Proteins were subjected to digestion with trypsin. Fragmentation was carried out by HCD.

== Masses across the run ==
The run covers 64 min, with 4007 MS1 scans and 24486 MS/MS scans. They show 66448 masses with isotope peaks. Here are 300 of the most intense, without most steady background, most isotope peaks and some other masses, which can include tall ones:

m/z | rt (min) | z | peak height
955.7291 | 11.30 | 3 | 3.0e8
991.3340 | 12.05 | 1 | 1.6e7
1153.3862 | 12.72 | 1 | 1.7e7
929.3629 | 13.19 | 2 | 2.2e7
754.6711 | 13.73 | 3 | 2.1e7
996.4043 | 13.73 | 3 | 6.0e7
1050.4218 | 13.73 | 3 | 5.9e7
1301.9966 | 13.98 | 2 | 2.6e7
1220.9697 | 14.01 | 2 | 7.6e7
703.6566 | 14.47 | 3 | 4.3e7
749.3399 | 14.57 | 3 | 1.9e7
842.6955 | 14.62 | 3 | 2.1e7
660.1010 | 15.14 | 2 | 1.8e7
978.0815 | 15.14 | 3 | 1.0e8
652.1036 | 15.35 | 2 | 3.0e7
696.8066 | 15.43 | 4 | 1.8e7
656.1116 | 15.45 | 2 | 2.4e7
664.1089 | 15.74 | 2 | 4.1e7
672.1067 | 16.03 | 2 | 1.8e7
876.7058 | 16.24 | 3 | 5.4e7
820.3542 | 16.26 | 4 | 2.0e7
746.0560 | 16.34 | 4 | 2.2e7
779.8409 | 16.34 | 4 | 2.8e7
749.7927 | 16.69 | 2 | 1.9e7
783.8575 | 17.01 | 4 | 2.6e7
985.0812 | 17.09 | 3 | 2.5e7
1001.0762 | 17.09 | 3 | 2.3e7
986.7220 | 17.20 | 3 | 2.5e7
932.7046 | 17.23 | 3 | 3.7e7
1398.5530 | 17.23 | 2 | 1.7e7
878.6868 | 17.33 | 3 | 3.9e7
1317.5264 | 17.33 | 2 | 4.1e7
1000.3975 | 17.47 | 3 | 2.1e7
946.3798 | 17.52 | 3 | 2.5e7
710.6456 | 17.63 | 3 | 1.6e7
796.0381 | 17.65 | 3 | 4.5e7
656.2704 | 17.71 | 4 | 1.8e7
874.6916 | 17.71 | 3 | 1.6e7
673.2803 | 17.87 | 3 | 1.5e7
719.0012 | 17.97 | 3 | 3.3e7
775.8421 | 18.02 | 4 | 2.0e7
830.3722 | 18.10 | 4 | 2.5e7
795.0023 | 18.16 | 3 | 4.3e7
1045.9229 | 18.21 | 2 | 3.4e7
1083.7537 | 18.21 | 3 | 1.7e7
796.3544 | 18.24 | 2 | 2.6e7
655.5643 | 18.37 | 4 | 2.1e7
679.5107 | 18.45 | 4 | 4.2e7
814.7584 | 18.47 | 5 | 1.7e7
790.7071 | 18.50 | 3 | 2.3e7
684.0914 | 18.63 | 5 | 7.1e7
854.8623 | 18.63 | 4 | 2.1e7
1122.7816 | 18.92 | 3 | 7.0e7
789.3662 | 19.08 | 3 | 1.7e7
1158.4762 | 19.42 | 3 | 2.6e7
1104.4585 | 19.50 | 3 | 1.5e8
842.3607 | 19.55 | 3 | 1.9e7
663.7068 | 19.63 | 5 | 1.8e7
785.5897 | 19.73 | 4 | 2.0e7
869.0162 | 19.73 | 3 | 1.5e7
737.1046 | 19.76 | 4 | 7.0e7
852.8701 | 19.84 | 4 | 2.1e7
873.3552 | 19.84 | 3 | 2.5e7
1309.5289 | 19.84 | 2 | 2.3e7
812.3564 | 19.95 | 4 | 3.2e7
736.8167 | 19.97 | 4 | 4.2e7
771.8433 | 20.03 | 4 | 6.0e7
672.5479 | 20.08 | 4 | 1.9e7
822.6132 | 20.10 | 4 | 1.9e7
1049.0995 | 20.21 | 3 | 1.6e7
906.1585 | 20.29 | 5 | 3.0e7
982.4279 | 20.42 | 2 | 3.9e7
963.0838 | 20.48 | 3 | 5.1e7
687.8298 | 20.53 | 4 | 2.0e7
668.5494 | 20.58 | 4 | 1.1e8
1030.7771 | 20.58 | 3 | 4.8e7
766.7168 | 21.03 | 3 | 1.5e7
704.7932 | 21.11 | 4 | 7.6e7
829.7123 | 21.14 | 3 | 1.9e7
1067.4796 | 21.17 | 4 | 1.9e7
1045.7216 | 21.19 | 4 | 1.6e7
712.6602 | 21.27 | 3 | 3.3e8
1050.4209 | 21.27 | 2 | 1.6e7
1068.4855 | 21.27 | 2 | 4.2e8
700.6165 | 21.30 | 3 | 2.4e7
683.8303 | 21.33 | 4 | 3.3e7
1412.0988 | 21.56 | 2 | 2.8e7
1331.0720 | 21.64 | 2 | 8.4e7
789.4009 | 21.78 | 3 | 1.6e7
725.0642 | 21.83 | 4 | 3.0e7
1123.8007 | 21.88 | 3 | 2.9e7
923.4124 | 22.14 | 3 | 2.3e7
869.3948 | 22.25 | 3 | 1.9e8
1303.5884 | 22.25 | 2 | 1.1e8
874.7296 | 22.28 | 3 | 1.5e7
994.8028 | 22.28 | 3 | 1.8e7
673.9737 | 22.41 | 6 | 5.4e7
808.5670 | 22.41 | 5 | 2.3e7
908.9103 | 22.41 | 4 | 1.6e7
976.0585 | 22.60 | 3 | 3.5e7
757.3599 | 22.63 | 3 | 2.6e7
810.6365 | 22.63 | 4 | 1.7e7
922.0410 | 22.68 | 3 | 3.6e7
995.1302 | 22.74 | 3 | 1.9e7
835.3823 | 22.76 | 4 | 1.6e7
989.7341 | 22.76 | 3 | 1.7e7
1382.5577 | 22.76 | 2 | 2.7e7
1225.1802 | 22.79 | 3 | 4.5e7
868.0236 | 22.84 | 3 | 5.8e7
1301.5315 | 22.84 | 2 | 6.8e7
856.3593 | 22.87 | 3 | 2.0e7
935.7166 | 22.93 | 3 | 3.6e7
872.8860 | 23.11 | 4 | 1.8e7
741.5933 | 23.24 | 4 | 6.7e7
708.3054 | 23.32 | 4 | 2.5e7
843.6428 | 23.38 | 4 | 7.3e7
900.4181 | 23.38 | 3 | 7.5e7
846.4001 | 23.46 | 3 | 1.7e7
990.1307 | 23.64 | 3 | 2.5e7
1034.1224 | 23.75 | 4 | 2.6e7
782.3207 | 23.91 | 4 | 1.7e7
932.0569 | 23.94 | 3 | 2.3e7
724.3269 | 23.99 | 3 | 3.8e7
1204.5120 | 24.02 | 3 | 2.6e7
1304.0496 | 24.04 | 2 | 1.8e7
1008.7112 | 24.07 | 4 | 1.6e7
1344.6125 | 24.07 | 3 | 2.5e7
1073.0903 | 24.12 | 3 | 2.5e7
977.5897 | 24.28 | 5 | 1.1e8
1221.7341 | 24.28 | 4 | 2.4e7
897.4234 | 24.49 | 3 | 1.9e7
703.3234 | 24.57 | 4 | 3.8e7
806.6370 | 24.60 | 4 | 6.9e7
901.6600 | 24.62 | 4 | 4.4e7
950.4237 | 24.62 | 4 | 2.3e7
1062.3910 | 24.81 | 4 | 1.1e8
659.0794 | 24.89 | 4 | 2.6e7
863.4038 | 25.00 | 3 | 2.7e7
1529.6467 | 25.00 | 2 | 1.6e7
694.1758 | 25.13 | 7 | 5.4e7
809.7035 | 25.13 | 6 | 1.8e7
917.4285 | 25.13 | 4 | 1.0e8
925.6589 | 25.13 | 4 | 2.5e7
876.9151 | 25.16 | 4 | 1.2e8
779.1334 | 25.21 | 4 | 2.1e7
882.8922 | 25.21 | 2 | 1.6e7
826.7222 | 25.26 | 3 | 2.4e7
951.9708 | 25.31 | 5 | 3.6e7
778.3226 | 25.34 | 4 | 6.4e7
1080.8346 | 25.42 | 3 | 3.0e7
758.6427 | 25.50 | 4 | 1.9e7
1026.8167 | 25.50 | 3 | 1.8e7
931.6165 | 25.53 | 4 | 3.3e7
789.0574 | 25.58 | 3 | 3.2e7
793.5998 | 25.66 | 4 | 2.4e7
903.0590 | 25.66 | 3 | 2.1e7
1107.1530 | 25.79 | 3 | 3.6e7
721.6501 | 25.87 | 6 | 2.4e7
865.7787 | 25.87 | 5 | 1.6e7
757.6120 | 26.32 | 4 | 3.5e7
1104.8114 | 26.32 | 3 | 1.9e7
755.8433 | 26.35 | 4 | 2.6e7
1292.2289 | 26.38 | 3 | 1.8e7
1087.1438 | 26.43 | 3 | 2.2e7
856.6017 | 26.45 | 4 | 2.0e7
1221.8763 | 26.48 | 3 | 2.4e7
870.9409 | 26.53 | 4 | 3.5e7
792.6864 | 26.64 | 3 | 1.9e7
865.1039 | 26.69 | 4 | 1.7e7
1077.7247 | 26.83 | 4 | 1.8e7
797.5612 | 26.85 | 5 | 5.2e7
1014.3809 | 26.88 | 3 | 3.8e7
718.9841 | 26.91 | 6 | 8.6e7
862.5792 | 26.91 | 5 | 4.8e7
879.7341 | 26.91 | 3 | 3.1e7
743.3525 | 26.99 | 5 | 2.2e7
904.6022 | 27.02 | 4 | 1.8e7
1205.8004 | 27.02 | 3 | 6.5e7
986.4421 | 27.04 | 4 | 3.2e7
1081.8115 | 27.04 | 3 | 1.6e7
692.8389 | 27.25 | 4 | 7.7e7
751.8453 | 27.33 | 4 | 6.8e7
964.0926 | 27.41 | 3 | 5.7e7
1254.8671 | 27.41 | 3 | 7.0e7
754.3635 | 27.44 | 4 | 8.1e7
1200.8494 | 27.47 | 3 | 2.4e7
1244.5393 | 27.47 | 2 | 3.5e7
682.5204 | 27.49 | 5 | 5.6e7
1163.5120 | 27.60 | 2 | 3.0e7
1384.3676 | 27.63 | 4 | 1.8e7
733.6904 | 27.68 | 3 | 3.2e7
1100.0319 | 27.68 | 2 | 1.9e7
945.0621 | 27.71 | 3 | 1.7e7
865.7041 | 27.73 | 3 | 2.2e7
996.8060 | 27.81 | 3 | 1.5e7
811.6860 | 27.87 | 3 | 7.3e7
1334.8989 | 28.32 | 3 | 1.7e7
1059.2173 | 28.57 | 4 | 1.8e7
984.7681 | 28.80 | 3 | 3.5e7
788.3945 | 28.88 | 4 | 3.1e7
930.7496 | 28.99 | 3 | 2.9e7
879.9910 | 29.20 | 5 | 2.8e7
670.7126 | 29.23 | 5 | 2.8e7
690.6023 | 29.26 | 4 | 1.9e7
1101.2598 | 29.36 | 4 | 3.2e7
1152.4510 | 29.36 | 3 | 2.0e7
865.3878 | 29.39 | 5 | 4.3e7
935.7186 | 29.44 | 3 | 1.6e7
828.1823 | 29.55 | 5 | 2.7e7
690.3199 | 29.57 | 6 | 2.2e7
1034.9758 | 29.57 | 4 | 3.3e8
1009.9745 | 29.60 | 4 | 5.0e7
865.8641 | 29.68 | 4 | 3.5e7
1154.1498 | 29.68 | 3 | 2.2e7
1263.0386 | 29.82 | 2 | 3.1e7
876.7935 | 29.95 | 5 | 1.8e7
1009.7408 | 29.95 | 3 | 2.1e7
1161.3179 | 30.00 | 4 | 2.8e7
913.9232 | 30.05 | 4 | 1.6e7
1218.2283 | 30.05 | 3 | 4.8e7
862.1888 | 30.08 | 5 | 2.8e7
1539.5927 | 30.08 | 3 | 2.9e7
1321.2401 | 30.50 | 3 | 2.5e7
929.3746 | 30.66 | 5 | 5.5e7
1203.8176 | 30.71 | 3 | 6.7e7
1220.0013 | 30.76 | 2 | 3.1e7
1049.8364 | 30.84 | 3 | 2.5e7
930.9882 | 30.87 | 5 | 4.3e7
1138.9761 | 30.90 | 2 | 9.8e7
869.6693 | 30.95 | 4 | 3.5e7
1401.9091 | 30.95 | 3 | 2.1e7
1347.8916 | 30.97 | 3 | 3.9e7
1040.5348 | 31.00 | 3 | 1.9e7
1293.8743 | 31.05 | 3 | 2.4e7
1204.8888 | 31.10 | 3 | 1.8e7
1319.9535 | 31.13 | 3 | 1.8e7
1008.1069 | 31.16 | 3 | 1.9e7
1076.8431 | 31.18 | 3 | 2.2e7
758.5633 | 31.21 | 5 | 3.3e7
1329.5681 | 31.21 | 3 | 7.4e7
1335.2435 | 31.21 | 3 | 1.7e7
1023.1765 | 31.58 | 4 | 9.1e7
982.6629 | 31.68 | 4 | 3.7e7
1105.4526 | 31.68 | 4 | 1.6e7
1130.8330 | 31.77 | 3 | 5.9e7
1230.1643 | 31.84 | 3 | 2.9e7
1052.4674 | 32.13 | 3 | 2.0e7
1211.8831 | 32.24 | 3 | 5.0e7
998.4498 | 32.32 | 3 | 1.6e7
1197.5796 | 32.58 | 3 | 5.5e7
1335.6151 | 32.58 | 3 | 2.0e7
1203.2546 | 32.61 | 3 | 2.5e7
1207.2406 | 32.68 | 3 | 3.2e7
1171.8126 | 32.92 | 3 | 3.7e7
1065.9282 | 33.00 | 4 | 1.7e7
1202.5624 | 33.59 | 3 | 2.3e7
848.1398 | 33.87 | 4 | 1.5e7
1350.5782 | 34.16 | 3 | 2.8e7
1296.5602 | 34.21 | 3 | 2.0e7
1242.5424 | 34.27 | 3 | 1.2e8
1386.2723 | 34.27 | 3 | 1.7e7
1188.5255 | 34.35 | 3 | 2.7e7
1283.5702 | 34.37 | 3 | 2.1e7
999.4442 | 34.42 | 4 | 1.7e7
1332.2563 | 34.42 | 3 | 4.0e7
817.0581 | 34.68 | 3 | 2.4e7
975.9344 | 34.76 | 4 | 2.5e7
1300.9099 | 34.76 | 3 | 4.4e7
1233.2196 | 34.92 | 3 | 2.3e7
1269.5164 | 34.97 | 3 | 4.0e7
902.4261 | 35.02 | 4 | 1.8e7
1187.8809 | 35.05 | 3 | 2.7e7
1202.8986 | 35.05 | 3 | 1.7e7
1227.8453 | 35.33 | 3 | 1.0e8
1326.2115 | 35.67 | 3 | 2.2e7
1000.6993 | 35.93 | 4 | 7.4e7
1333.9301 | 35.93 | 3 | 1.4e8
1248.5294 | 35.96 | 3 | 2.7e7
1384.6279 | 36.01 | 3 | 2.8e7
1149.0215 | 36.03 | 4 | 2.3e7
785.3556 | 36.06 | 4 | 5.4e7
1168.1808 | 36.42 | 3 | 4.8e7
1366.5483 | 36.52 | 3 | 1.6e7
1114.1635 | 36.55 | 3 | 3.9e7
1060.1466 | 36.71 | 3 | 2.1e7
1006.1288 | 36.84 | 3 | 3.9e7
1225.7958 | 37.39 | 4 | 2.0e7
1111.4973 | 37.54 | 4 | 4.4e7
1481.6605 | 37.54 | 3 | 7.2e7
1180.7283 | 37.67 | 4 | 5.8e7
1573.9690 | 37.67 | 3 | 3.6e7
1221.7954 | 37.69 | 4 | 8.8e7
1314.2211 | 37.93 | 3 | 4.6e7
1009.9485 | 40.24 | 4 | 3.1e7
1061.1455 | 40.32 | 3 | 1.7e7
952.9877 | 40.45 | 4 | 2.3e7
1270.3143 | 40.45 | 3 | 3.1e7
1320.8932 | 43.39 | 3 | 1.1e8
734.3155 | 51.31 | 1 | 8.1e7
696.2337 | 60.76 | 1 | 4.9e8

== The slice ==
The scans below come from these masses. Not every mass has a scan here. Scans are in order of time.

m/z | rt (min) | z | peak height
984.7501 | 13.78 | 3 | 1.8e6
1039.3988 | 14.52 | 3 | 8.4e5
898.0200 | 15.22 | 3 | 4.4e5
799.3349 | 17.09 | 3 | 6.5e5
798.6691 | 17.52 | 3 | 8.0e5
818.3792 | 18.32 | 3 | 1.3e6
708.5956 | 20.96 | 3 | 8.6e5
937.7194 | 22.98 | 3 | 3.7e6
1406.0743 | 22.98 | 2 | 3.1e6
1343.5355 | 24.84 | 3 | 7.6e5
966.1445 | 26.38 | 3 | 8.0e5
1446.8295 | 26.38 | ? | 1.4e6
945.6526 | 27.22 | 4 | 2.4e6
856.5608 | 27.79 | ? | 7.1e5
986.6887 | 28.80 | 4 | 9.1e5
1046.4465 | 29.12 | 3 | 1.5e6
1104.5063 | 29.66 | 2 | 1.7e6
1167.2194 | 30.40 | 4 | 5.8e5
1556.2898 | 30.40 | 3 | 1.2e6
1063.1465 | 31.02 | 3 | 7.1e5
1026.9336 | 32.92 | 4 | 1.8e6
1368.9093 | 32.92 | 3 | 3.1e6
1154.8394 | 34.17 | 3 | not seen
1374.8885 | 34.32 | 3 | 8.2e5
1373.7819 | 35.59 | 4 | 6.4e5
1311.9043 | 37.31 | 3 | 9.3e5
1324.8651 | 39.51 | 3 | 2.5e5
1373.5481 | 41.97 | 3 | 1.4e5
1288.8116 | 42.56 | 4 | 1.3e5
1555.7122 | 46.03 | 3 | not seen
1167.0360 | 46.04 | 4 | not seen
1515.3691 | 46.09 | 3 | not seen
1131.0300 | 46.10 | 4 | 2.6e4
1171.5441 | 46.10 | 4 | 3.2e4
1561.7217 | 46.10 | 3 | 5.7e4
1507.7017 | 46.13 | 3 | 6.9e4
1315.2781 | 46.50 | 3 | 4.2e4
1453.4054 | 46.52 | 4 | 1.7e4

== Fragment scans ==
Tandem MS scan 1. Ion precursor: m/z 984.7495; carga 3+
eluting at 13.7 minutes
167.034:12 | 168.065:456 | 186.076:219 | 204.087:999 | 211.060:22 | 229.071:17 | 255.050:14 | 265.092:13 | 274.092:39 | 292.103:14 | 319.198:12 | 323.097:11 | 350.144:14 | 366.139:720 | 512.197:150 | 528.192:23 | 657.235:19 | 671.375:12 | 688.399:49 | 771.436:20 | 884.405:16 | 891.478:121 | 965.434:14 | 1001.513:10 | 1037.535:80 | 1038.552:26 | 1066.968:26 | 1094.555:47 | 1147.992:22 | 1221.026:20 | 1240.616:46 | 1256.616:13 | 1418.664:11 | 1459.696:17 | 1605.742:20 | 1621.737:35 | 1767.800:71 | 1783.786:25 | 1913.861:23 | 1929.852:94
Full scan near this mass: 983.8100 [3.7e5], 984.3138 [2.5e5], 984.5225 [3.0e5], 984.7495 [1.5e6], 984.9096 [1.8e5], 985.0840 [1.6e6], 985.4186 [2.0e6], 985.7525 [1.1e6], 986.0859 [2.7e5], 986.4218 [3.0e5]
Matched peaks: no assignments
Best match: not identified

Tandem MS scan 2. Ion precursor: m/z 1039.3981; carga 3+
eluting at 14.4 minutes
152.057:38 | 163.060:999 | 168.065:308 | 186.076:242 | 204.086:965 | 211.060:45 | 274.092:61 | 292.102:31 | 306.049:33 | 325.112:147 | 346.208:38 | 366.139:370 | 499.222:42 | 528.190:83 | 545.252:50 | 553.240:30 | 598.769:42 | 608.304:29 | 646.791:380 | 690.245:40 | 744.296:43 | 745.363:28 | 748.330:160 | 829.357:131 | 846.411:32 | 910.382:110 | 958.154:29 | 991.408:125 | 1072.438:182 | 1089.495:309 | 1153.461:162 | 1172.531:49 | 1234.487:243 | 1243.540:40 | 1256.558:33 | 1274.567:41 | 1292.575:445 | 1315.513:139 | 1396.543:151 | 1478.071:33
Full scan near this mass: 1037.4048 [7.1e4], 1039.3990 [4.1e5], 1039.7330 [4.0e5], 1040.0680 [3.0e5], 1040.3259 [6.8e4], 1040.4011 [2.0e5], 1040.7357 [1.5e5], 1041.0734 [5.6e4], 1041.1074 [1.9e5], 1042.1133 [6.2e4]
Matched peaks:
346.208,y4
608.304,y6
745.363,y7
846.411,y8
744.296,b6
168.065,oxonium HexNAc-2H2O
186.076,oxonium HexNAc-H2O
204.086,oxonium HexNAc
366.139,oxonium HexHexNAc
499.222,Y2^3
528.190,oxonium Hex2HexNAc
545.252,Y0^2
553.240,Y3^3
646.791,Y1^2
748.330,Y2^2
829.357,Y3^2
910.382,Y4^2
991.408,Y5^2
1089.495,Y0
1292.575,Y1
Best match: NETHFDAGAK with an N-glycan of about 2027 Da, composition not settled
Conf.: probable, 90%

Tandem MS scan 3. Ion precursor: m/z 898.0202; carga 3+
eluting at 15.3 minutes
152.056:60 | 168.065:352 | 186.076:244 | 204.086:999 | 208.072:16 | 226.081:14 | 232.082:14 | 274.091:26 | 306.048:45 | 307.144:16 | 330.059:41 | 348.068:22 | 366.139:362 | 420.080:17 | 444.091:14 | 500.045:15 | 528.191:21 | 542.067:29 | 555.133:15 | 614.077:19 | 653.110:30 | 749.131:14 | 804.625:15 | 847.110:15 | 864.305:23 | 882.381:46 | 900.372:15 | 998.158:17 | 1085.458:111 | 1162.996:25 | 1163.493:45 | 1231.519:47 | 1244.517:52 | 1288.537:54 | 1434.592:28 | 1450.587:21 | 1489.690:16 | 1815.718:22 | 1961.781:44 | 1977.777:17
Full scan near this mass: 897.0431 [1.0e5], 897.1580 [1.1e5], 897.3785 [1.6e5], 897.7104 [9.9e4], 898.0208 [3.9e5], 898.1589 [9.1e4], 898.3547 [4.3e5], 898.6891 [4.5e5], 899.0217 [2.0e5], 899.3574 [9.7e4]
Matched peaks: no assignments
Best match: unknown

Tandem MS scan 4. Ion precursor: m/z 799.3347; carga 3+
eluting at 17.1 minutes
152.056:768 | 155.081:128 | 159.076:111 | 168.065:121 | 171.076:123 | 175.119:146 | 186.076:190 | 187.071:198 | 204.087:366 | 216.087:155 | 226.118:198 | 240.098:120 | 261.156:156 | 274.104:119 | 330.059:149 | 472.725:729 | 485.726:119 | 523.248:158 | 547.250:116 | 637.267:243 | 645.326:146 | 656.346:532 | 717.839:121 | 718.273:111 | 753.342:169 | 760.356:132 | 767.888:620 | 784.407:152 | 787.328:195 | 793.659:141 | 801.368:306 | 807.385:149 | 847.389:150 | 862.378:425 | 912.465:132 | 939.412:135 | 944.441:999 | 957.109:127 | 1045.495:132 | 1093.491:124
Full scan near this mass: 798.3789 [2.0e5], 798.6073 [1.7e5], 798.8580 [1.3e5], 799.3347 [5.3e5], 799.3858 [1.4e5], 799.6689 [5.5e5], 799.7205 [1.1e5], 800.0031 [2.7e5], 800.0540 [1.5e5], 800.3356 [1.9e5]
Matched peaks:
261.156,y2
645.326,y5
760.356,y6
847.389,y7
944.441,y8
472.725,y8^2
1045.495,y9
523.248,y9^2
939.412,y17^2
187.071,b2
274.104,b3
159.076,a2
793.659,p-NH3^3
Best match: GESMNTEESNQGSTPSDQQQNK
Conf.: probable, 90%

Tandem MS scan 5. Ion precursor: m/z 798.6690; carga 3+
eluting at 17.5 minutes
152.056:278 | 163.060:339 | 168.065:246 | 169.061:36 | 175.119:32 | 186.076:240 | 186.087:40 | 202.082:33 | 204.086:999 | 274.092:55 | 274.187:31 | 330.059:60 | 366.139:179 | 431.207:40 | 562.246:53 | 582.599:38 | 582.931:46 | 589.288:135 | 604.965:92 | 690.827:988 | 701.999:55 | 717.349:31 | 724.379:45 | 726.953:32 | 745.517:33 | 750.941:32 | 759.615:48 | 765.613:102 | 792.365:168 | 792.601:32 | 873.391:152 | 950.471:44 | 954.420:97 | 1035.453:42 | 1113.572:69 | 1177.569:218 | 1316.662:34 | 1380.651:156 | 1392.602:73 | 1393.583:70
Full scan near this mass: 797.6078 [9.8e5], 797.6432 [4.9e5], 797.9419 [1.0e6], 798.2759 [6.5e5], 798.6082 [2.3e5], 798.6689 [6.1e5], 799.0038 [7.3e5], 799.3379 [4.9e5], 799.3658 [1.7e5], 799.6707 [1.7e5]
Matched peaks:
431.207,y3
562.246,y4
202.082,b2
168.065,oxonium HexNAc-2H2O
186.076,oxonium HexNAc-H2O
204.086,oxonium HexNAc
366.139,oxonium HexHexNAc
582.599,Y3^3
589.288,Y0^2
690.827,Y1^2
792.365,Y2^2
873.391,Y3^2
954.420,Y4^2
1035.453,Y5^2
1177.569,Y0
1380.651,Y1
582.931,Y3^3+i
Best match: NSTTLVMHM(ox)K plus an N-glycan near 1216 Da; its composition is open
Conf.: probable, 90%

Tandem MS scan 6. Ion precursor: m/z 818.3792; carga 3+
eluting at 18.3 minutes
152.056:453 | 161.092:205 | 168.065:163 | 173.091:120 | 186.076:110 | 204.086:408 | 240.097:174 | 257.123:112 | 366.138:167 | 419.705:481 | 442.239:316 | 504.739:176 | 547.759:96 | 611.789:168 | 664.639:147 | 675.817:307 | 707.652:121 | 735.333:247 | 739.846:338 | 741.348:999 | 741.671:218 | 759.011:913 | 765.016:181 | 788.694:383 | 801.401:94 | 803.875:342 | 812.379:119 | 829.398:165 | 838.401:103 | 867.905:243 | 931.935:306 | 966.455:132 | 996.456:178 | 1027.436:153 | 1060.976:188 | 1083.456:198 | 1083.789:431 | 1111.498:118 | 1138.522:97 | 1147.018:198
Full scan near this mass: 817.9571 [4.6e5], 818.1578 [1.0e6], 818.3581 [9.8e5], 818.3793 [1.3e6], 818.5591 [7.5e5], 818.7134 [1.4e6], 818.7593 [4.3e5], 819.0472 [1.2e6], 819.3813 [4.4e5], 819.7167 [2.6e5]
Matched peaks:
161.092,y2
829.398,b7
966.455,b8
547.759,b9^2
611.789,b10^2
675.817,b11^2
739.846,b12^2
803.875,b13^2
867.905,b14^2
931.935,b15^2
996.456,b16^2
1060.976,b17^2
1111.498,b18^2
1147.018,b19^2
801.401,a7
812.379,p-H2O^3
Best match: RAAC(cam)EQLHQQQQQQQEETAAA
Conf.: secure, 99%

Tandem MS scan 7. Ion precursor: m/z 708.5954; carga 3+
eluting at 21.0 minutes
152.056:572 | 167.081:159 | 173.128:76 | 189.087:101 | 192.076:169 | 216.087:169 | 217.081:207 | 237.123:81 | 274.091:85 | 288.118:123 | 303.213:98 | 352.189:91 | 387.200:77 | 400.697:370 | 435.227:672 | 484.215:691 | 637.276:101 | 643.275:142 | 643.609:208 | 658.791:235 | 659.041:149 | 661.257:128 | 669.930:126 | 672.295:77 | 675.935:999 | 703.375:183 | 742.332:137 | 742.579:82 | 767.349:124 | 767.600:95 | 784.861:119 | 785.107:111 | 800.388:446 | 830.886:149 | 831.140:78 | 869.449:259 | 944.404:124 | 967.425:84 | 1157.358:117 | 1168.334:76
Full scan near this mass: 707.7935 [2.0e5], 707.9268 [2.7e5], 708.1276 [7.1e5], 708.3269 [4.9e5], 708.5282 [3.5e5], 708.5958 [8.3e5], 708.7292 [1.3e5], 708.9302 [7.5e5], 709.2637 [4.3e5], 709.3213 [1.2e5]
Matched peaks:
303.213,y2
703.375,y6
352.189,y6^2
967.425,y8
484.215,y8^2
189.087,b2
1157.358,b9
869.449,y8-H3PO4
435.227,y8-H3PO4^2
675.935,p-H3PO4^3
Best match: TSS(ph)KES(ph)S(ph)PIPS(ph)PTSDRK
Conf.: uncertain, 40%
Other candidates: other, uncertain, 60%

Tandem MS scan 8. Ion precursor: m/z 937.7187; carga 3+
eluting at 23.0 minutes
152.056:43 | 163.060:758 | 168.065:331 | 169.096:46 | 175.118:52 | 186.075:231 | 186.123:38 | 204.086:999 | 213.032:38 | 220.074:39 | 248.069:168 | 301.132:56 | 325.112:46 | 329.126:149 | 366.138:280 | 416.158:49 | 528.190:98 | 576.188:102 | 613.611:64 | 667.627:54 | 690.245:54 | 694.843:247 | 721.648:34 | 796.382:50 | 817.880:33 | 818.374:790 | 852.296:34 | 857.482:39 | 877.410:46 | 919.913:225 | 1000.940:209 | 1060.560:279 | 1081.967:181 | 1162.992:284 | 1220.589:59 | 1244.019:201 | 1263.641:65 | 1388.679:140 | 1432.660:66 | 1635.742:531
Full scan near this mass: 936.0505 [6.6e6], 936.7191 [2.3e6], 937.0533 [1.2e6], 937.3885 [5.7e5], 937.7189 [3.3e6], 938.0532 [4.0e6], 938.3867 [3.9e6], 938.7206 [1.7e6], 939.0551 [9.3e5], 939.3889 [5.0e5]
Matched peaks:
175.118,y1
857.482,y8
248.069,b2
416.158,b4
576.188,b5
186.123,y3-H2O^2
220.074,a2
168.065,oxonium HexNAc-2H2O
186.075,oxonium HexNAc-H2O
204.086,oxonium HexNAc
366.138,oxonium HexHexNAc
528.190,oxonium Hex2HexNAc
613.611,Y2^3
667.627,Y3^3
721.648,Y4^3
818.374,Y1^2
919.913,Y2^2
1000.940,Y3^2
1081.967,Y4^2
1162.992,Y5^2
1432.660,Y0
1635.742,Y1
169.096,PA internal
329.126,C(cam)PA internal
Best match: SC(cam)PAC(cam)PGSN(HexNAc2Hex6)ITIR
Conf.: probable, 90%

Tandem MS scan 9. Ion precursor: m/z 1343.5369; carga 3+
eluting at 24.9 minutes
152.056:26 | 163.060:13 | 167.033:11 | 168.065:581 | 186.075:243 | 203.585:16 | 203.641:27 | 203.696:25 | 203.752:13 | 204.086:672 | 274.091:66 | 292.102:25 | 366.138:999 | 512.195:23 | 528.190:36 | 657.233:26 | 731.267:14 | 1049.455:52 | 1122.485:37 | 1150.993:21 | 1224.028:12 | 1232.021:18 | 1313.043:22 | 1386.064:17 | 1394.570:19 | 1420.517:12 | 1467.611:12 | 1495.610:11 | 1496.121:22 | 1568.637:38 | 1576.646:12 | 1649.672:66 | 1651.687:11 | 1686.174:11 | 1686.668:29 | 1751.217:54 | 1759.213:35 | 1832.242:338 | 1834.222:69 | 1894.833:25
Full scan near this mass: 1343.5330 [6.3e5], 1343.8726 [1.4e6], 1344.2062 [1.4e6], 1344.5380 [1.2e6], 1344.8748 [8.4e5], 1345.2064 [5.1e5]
Matched peaks: no assignments
Best match: no confident match

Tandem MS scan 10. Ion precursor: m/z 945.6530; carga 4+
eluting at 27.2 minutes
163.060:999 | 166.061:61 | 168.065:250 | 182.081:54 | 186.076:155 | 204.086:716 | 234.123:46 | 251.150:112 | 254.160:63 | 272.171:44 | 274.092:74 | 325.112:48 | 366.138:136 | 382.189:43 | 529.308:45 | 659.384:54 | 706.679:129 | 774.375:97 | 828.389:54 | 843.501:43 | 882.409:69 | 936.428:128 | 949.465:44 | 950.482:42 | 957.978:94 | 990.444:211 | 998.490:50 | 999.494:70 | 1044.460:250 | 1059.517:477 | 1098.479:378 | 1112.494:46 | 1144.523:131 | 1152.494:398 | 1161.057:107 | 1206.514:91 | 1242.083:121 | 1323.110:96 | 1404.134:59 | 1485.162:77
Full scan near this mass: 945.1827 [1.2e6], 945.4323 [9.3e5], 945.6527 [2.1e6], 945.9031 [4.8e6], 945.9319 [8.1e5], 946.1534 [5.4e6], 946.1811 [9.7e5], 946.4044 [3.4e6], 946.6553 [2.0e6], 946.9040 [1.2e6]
Matched peaks:
272.171,y2
659.384,y6
843.501,y8
251.150,b2
382.189,b3
254.160,y2-H2O
168.065,oxonium HexNAc-2H2O
186.076,oxonium HexNAc-H2O
204.086,oxonium HexNAc
366.138,oxonium HexHexNAc
706.679,Y1^3
774.375,Y2^3
828.389,Y3^3
882.409,Y4^3
936.428,Y5^3
957.978,Y0^2
1059.517,Y1^2
1161.057,Y2^2
1242.083,Y3^2
1323.110,Y4^2
1404.134,Y5^2
Best match: IHMDC(cam)SN(HexNAc2Hex9)LTALATSKPR
Conf.: probable, 90%

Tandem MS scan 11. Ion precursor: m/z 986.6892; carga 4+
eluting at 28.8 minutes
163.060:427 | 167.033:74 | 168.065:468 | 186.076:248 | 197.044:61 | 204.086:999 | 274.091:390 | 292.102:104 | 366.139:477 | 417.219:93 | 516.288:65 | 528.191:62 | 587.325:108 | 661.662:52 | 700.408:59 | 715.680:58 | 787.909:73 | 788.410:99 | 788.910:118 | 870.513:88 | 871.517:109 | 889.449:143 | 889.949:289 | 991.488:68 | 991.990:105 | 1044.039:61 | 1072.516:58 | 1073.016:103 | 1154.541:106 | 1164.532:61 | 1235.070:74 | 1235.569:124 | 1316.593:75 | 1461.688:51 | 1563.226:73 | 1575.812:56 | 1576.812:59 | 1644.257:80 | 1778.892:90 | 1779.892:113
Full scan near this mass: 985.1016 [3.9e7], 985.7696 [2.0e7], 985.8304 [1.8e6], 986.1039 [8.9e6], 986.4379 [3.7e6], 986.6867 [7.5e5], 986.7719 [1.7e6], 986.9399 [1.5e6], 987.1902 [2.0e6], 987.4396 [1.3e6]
Matched peaks: no assignments
Best match: no peptide assigned

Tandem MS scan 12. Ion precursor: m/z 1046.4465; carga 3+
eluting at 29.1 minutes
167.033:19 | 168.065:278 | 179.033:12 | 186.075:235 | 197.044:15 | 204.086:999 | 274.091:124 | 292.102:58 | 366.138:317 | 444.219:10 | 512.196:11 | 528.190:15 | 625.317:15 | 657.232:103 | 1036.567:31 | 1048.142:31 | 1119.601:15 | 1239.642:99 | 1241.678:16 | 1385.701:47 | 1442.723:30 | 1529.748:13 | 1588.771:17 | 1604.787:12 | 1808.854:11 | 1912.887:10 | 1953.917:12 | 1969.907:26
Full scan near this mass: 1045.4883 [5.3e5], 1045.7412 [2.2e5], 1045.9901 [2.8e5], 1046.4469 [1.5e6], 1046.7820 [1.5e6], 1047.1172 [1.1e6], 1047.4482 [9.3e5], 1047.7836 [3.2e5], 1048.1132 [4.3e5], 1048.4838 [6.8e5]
Matched peaks: no assignments
Best match: not identified

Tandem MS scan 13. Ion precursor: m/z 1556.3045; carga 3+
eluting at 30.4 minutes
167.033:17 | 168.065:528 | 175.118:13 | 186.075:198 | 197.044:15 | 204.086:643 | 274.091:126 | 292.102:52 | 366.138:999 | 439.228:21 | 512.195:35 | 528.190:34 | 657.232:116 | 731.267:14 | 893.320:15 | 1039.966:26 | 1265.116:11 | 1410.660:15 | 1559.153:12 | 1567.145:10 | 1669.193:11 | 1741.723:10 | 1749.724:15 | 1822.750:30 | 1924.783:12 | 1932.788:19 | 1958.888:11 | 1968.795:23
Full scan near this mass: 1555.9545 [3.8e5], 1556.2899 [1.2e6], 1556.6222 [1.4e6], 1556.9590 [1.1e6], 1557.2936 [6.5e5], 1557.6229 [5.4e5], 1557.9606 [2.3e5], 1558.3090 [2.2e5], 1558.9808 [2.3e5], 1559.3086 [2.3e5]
Matched peaks: no assignments
Best match: unknown

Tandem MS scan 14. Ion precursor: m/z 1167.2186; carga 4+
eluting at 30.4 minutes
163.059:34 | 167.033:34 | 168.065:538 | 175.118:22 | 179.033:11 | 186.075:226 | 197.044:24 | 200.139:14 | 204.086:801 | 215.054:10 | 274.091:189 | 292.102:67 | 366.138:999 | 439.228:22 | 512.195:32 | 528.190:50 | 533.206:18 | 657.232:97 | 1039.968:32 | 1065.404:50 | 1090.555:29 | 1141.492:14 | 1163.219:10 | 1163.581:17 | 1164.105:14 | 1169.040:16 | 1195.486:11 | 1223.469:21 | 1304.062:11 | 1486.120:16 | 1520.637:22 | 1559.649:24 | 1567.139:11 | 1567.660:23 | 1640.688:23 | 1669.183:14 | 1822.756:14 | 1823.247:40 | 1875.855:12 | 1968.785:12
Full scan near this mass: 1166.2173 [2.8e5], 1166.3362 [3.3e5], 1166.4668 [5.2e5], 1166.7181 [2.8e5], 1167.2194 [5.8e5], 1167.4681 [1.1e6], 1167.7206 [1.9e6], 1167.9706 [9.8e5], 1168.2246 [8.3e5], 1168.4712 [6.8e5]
Matched peaks: no assignments
Best match: no reliable match

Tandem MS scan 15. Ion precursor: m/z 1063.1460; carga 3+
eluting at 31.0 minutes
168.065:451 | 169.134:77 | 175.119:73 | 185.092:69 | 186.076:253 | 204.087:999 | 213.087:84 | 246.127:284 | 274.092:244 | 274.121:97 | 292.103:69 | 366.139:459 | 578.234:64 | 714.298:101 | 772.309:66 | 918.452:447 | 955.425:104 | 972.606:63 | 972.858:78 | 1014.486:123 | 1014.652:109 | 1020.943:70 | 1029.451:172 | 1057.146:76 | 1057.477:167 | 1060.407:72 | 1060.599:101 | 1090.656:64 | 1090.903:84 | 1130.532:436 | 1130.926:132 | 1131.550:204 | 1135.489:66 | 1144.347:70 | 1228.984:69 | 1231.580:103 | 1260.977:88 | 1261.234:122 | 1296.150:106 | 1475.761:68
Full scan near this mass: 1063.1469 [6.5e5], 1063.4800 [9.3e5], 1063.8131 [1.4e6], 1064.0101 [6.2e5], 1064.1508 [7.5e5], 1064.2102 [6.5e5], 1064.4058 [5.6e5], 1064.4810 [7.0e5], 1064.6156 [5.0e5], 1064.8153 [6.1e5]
Matched peaks:
918.452,y9
1130.532,y11
1231.580,y12
1029.451,b18^2
1135.489,b20^2
1020.943,b18-NH3^2
1057.146,p-H2O^3
1057.477,p-NH3^3
Best match: GC(cam)QTNNGFVHNEDILEQTPDPGSSTDNLK
Conf.: uncertain, 60%
Other candidates: other, uncertain, 40%

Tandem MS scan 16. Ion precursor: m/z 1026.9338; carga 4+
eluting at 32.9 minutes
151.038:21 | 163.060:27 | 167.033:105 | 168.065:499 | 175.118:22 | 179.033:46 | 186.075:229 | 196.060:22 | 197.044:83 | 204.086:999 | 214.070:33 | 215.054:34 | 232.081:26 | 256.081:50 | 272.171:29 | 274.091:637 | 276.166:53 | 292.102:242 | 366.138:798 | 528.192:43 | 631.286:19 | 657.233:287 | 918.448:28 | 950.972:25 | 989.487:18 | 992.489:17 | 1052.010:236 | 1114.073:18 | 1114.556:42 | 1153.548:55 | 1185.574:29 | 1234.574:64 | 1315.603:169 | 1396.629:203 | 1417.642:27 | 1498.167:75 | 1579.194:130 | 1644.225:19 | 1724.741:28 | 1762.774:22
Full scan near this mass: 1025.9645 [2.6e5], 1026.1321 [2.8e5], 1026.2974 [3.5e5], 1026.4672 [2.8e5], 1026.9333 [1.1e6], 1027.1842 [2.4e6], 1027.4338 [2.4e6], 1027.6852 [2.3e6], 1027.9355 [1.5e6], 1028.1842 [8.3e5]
Matched peaks:
175.118,y1
276.166,y2
631.286,b5
1185.574,b10
168.065,oxonium HexNAc-2H2O
186.075,oxonium HexNAc-H2O
204.086,oxonium HexNAc
274.091,oxonium NeuAc-H2O
292.102,oxonium NeuAc
366.138,oxonium HexHexNAc
528.192,oxonium Hex2HexNAc
657.233,oxonium HexHexNAcNeuAc
1052.010,Y1^2
1153.548,Y2^2
1234.574,Y3^2
1315.603,Y4^2
1396.629,Y5^2
Best match: KVC(cam)QDC(cam)PLLAPLN(HexNAc4Hex5NeuAc2)DTR
Conf.: probable, 90%

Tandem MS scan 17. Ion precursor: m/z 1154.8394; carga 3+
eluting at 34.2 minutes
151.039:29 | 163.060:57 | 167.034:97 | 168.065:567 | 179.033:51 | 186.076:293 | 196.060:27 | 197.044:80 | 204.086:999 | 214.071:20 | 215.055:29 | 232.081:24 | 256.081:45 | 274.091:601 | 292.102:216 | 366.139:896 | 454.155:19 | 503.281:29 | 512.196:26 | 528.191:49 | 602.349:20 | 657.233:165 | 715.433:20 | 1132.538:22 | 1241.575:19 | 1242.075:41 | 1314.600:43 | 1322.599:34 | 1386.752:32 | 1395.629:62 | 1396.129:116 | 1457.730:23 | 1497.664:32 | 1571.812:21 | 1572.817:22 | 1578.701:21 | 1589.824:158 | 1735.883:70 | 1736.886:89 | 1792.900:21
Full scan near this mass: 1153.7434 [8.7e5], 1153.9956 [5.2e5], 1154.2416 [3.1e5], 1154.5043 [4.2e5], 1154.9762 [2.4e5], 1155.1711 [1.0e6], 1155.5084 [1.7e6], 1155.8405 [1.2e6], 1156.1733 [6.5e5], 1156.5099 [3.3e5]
Matched peaks:
503.281,y4
602.349,y5
715.433,y6
168.065,oxonium HexNAc-2H2O
186.076,oxonium HexNAc-H2O
204.086,oxonium HexNAc
274.091,oxonium NeuAc-H2O
292.102,oxonium NeuAc
366.139,oxonium HexHexNAc
528.191,oxonium Hex2HexNAc
657.233,oxonium HexHexNAcNeuAc
1386.752,Y0
1589.824,Y1
1792.900,Y2
Best match: EVNDTLLVNELK plus an N-glycan near 2076 Da; its composition is open
Conf.: probable, 90%

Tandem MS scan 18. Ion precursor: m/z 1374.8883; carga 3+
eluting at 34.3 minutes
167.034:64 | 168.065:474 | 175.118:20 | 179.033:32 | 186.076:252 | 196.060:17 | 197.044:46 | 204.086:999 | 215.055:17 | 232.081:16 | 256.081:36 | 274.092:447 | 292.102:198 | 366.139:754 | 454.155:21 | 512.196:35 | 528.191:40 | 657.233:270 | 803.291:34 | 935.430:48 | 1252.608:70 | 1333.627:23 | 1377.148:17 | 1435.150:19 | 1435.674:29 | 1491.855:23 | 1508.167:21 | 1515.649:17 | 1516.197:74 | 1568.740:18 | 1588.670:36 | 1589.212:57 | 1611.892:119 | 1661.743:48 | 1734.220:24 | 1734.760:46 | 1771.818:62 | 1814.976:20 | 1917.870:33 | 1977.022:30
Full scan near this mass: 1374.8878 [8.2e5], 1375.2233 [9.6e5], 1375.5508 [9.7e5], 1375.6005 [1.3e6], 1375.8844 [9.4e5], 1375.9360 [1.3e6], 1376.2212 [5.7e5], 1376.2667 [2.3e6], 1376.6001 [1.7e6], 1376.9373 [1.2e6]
Matched peaks: no assignments
Best match: no confident match

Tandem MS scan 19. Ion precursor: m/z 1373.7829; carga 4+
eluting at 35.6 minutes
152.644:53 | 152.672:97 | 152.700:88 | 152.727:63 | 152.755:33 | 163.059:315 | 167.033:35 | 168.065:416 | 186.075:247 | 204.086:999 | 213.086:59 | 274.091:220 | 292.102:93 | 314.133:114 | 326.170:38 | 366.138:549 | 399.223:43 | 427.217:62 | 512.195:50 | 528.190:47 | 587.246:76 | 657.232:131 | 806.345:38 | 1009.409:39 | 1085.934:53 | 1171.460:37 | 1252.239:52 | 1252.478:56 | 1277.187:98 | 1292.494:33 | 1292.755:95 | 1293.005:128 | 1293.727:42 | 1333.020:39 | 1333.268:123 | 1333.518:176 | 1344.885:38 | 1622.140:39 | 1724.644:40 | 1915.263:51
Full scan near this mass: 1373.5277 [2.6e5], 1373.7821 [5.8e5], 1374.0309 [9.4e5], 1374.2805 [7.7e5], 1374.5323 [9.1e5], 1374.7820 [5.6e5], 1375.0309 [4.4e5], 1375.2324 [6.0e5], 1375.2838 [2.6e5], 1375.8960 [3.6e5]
Matched peaks: no assignments
Best match: none found

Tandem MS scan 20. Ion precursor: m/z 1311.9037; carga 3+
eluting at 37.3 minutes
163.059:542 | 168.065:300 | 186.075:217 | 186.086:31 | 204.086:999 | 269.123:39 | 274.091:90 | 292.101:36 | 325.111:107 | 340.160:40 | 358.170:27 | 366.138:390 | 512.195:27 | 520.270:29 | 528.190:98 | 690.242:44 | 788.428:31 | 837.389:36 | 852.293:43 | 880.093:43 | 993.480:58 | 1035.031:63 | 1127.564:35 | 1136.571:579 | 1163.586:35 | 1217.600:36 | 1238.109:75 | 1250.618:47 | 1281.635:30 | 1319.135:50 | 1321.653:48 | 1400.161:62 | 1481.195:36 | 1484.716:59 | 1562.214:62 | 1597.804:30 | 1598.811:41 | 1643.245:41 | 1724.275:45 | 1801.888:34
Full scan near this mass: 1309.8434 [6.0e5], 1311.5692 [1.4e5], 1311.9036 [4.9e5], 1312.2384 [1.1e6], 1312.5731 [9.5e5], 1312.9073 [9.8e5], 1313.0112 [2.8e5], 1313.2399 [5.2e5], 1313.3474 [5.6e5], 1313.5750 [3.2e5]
Matched peaks:
520.270,y5
1281.635,y13
1598.811,y16
186.086,b2
358.170,b4
788.428,b8
269.123,b3-H2O
340.160,b4-H2O
168.065,oxonium HexNAc-2H2O
186.075,oxonium HexNAc-H2O
204.086,oxonium HexNAc
366.138,oxonium HexHexNAc
528.190,oxonium Hex2HexNAc
1035.031,Y0^2
1136.571,Y1^2
1238.109,Y2^2
1319.135,Y3^2
1400.161,Y4^2
1481.195,Y5^2
Best match: GQTALGFLYASGLGVNSSQAK plus an N-glycan near 1865 Da; its composition is open
Conf.: probable, 90%

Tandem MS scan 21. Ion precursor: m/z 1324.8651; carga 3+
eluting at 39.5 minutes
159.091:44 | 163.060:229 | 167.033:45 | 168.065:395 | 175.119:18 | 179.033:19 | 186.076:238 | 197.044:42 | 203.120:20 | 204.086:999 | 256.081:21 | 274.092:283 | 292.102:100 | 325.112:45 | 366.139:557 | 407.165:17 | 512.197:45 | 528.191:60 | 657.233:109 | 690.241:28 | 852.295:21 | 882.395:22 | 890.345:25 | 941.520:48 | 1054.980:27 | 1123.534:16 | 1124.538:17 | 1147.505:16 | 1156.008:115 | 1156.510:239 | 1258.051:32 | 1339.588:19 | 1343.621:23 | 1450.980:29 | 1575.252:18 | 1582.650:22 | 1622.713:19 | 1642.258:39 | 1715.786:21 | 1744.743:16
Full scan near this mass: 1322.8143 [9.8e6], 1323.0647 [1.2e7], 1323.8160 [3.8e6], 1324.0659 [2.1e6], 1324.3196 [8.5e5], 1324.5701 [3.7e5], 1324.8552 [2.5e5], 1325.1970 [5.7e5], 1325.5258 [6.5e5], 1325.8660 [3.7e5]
Matched peaks: no assignments
Best match: no peptide assigned

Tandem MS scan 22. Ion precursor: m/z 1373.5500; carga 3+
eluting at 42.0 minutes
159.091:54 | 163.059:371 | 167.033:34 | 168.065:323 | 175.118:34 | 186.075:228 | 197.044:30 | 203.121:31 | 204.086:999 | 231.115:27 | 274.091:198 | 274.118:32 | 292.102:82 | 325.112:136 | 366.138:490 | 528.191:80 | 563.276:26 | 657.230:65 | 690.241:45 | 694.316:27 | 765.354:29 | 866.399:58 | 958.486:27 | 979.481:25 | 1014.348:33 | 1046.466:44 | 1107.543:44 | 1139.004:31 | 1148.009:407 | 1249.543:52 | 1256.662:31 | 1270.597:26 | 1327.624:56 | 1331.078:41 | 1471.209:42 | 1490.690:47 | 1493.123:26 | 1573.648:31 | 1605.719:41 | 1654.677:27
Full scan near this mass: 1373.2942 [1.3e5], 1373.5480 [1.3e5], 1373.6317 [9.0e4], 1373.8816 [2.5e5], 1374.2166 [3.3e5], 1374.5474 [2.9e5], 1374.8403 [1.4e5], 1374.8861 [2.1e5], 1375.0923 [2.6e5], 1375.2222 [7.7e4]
Matched peaks: no assignments
Best match: none found

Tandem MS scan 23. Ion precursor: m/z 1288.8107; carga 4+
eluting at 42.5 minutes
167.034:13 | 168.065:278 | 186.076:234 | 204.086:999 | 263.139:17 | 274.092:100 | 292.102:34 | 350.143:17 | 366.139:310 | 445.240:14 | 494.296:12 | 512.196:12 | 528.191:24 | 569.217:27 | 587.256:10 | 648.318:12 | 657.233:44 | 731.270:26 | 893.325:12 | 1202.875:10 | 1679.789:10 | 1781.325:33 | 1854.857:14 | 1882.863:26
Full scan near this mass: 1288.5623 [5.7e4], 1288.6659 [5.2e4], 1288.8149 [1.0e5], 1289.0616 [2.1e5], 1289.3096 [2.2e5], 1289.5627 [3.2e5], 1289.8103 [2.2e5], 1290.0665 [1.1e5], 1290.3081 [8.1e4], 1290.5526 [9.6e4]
Matched peaks: no assignments
Best match: none found

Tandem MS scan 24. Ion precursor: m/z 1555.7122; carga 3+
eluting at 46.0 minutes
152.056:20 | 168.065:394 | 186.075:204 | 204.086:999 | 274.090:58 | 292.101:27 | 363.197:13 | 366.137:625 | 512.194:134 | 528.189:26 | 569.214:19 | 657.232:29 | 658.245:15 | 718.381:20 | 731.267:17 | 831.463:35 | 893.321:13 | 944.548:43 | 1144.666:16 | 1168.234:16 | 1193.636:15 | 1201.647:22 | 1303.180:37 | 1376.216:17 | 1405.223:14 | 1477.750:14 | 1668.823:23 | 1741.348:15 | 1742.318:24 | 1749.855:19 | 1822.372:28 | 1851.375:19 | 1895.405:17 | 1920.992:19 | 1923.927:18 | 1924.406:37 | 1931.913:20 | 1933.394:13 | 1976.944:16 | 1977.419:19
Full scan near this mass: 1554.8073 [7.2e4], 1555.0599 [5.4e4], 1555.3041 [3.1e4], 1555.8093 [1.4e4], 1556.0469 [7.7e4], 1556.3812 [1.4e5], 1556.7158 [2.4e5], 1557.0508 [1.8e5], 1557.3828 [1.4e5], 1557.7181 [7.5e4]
Matched peaks:
363.197,y3
718.381,y6
831.463,y7
944.548,y8
1144.666,y10
168.065,oxonium HexNAc-2H2O
186.075,oxonium HexNAc-H2O
204.086,oxonium HexNAc
274.090,oxonium NeuAc-H2O
292.101,oxonium NeuAc
366.137,oxonium HexHexNAc
512.194,oxonium HexHexNAcFuc
528.189,oxonium Hex2HexNAc
657.232,oxonium HexHexNAcNeuAc
1201.647,Y0^2
1303.180,Y1^2
1376.216,Y1+Fuc^2
1477.750,Y2+Fuc^2
Best match: LSLLEEPGN(HexNAc5Hex5Fuc1NeuAc1)GTFTVILNQLTSR
Conf.: probable, 90%

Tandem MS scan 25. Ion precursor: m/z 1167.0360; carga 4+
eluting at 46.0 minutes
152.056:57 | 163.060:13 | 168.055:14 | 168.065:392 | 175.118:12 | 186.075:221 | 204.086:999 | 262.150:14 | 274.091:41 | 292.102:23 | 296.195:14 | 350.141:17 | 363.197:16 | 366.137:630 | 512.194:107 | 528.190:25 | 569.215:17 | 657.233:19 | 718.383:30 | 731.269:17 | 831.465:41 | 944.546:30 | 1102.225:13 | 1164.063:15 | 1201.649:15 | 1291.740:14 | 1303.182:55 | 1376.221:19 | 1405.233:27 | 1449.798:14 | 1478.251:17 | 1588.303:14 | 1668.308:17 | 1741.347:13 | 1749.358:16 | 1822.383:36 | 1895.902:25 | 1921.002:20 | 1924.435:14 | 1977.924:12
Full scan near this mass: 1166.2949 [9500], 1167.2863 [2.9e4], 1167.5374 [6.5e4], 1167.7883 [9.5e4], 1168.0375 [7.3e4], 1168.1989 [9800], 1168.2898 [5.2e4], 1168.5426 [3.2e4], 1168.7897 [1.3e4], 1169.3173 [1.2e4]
Matched peaks:
175.118,y1
262.150,y2
363.197,y3
718.383,y6
831.465,y7
944.546,y8
1291.740,y11
1449.798,y13
296.195,b3-H2O
168.065,oxonium HexNAc-2H2O
186.075,oxonium HexNAc-H2O
204.086,oxonium HexNAc
274.091,oxonium NeuAc-H2O
292.102,oxonium NeuAc
366.137,oxonium HexHexNAc
512.194,oxonium HexHexNAcFuc
528.190,oxonium Hex2HexNAc
657.233,oxonium HexHexNAcNeuAc
1201.649,Y0^2
1303.182,Y1^2
1376.221,Y1+Fuc^2
Best match: LSLLEEPGN(HexNAc5Hex5Fuc1NeuAc1)GTFTVILNQLTSR
Conf.: probable, 90%

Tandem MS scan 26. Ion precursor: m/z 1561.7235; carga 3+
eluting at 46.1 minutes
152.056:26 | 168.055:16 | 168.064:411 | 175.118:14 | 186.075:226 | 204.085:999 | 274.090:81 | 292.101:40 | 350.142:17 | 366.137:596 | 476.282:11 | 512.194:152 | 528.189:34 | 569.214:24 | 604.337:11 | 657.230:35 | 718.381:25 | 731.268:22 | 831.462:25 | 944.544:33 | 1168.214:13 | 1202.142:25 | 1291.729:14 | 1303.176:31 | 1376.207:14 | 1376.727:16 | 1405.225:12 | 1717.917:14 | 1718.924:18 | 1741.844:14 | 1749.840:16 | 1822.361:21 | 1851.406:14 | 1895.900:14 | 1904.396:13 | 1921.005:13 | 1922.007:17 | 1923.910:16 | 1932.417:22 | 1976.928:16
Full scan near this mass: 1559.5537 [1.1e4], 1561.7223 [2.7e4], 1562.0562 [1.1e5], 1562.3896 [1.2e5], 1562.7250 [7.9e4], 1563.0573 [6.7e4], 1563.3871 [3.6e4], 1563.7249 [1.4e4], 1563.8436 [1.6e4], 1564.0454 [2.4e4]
Matched peaks:
175.118,y1
476.282,y4
604.337,y5
718.381,y6
831.462,y7
944.544,y8
1291.729,y11
1717.917,y16
168.064,oxonium HexNAc-2H2O
186.075,oxonium HexNAc-H2O
204.085,oxonium HexNAc
366.137,oxonium HexHexNAc
512.194,oxonium HexHexNAcFuc
528.189,oxonium Hex2HexNAc
1303.176,Y1^2
1376.207,Y1+Fuc^2
1718.924,y16+i
Best match: LSLLEEPGNGTFTVILNQLTSR carrying about 2280 Da of N-glycan of unsettled composition, taking the precursor as the M+1 isotope peak
Conf.: probable, 90%

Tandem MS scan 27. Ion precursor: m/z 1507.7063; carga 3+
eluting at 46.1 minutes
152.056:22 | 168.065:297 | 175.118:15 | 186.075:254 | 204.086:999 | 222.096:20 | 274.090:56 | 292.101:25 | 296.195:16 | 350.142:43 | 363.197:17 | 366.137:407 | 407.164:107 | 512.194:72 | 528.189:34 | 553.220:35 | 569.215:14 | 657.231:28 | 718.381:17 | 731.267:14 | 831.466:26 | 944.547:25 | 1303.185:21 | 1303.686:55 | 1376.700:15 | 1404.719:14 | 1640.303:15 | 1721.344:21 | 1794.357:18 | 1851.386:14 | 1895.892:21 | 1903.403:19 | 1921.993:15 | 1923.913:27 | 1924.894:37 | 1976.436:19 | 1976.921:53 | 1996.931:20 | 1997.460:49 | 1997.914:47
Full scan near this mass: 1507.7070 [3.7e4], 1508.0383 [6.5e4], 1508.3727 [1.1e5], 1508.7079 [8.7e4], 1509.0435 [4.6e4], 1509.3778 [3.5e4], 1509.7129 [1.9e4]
Matched peaks:
175.118,y1
363.197,y3
718.381,y6
831.466,y7
944.547,y8
296.195,b3-H2O
168.065,oxonium HexNAc-2H2O
186.075,oxonium HexNAc-H2O
204.086,oxonium HexNAc
366.137,oxonium HexHexNAc
512.194,oxonium HexHexNAcFuc
528.189,oxonium Hex2HexNAc
1303.185,Y1^2
1404.719,Y2^2
1303.686,Y1^2+i
Best match: LSLLEEPGNGTFTVILNQLTSR carrying about 2118 Da of N-glycan of unsettled composition, taking the precursor as the M+1 isotope peak
Conf.: probable, 90%

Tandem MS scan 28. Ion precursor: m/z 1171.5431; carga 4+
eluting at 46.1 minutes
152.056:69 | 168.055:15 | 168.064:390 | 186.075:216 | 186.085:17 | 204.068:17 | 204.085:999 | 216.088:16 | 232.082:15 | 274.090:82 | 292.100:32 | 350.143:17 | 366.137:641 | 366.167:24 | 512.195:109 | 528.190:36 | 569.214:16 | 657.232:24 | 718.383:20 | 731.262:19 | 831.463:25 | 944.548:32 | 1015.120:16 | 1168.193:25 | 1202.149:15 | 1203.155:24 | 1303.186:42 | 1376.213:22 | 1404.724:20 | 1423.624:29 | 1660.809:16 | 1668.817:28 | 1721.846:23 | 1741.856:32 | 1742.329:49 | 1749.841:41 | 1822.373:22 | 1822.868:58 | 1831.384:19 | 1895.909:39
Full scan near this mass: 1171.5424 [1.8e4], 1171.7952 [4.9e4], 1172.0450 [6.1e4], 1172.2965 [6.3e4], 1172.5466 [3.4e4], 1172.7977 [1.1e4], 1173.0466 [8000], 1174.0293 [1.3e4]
Matched peaks: no assignments
Best match: not identified

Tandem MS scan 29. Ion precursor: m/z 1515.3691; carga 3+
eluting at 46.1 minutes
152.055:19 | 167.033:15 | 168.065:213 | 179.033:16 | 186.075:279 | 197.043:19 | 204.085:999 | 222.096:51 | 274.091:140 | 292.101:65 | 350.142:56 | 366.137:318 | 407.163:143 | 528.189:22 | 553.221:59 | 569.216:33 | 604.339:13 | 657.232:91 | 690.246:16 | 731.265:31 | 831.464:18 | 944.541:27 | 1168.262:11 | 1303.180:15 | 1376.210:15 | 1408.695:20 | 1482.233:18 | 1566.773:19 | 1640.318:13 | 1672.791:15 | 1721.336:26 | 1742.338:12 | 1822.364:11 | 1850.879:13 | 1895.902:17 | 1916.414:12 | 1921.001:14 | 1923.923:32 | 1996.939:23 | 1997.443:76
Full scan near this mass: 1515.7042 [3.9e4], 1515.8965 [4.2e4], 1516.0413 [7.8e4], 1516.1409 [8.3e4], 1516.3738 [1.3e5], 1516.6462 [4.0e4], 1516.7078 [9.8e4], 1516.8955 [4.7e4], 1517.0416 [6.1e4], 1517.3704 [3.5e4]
Matched peaks: no assignments
Best match: no peptide assigned

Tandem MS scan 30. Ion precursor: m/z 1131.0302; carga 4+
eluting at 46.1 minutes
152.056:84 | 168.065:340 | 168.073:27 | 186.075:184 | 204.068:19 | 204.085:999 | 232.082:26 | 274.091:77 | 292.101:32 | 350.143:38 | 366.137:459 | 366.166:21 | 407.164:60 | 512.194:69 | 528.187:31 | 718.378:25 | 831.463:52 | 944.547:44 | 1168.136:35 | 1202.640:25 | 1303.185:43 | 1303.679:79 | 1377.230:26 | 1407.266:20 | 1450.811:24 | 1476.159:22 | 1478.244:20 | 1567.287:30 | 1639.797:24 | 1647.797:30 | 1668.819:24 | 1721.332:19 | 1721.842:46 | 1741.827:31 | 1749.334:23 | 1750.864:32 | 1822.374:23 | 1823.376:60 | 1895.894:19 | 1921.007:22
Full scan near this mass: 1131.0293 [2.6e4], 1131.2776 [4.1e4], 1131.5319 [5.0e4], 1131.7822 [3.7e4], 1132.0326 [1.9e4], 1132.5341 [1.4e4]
Matched peaks: no assignments
Best match: none found

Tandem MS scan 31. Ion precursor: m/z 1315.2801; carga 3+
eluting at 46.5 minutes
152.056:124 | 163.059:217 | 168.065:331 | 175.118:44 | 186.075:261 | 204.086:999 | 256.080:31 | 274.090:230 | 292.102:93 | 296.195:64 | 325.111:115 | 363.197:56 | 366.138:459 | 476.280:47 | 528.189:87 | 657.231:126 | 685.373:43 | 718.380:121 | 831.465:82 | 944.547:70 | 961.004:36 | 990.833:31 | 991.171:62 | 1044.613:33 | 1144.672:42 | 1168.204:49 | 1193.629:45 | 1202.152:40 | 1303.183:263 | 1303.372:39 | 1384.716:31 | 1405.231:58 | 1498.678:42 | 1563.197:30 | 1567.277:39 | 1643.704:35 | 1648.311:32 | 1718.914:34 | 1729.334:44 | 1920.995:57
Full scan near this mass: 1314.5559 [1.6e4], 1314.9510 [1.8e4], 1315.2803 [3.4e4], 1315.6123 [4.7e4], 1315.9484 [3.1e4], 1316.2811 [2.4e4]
Matched peaks:
175.118,y1
363.197,y3
476.280,y4
718.380,y6
831.465,y7
944.547,y8
1144.672,y10
685.373,b6
296.195,b3-H2O
168.065,oxonium HexNAc-2H2O
186.075,oxonium HexNAc-H2O
204.086,oxonium HexNAc
366.138,oxonium HexHexNAc
528.189,oxonium Hex2HexNAc
990.833,Y3^3
1303.183,Y1^2
991.171,Y3^3+i
Best match: LSLLEEPGNGTFTVILNQLTSR with an N-glycan of about 1541 Da, composition not settled, taking the precursor as the M+1 isotope peak
Conf.: probable, 90%

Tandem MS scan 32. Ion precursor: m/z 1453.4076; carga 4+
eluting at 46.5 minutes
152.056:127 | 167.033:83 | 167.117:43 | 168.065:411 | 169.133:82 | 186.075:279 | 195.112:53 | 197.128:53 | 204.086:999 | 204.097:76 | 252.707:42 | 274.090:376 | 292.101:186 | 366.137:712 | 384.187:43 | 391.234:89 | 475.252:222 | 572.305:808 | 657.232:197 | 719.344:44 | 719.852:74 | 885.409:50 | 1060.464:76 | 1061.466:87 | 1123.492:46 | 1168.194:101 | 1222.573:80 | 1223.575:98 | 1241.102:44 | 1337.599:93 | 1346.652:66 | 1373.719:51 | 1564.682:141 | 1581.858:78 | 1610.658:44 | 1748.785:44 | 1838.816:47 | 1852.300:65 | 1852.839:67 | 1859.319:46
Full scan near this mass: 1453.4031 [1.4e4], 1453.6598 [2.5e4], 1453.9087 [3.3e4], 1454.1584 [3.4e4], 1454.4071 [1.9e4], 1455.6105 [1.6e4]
Matched peaks: no assignments
Best match: unidentified

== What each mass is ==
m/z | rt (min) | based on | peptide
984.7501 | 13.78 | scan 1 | unknown
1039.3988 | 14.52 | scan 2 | NETHFDAGAK with an N-glycan of about 2027 Da, composition not settled
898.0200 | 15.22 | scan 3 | unknown
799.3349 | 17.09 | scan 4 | GESMNTEESNQGSTPSDQQQNK
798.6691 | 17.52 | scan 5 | NSTTLVMHM(ox)K plus an N-glycan near 1216 Da; its composition is open
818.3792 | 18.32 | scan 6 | RAAC(cam)EQLHQQQQQQQEETAAA
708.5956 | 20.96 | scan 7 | TSS(ph)KES(ph)S(ph)PIPS(ph)PTSDRK (only a guess)
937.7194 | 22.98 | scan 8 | SC(cam)PAC(cam)PGSN(HexNAc2Hex6)ITIR
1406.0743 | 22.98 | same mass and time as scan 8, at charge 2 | SC(cam)PAC(cam)PGSN(HexNAc2Hex6)ITIR
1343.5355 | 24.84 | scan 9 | unknown
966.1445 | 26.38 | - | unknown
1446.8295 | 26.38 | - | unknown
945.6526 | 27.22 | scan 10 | IHMDC(cam)SN(HexNAc2Hex9)LTALATSKPR
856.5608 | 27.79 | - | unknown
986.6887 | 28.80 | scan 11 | unknown
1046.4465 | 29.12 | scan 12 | unknown
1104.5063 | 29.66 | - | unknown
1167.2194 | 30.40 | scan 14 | unknown
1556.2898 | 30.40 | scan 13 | unknown
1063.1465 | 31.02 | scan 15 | GC(cam)QTNNGFVHNEDILEQTPDPGSSTDNLK (uncertain)
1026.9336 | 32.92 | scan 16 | KVC(cam)QDC(cam)PLLAPLN(HexNAc4Hex5NeuAc2)DTR
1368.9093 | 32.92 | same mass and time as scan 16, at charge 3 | KVC(cam)QDC(cam)PLLAPLN(HexNAc4Hex5NeuAc2)DTR
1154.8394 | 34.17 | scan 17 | EVNDTLLVNELK plus an N-glycan near 2076 Da; its composition is open
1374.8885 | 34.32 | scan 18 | unknown
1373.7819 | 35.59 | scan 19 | unknown
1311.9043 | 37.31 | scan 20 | GQTALGFLYASGLGVNSSQAK plus an N-glycan near 1865 Da; its composition is open
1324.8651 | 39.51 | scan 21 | unknown
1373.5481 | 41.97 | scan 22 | unknown
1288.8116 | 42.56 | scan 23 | unknown
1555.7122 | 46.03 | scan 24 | LSLLEEPGN(HexNAc5Hex5Fuc1NeuAc1)GTFTVILNQLTSR
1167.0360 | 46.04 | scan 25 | LSLLEEPGN(HexNAc5Hex5Fuc1NeuAc1)GTFTVILNQLTSR
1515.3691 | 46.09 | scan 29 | unknown
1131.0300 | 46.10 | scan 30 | unknown
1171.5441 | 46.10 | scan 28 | unknown
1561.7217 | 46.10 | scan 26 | LSLLEEPGNGTFTVILNQLTSR carrying about 2280 Da of N-glycan of unsettled composition, taking the precursor as the M+1 isotope peak
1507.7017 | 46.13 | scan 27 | LSLLEEPGNGTFTVILNQLTSR plus an N-glycan near 2118 Da; its composition is open, taking the precursor as the M+1 isotope peak
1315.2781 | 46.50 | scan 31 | LSLLEEPGNGTFTVILNQLTSR with an N-glycan of about 1541 Da, composition not settled, taking the precursor as the M+1 isotope peak
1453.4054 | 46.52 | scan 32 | unknown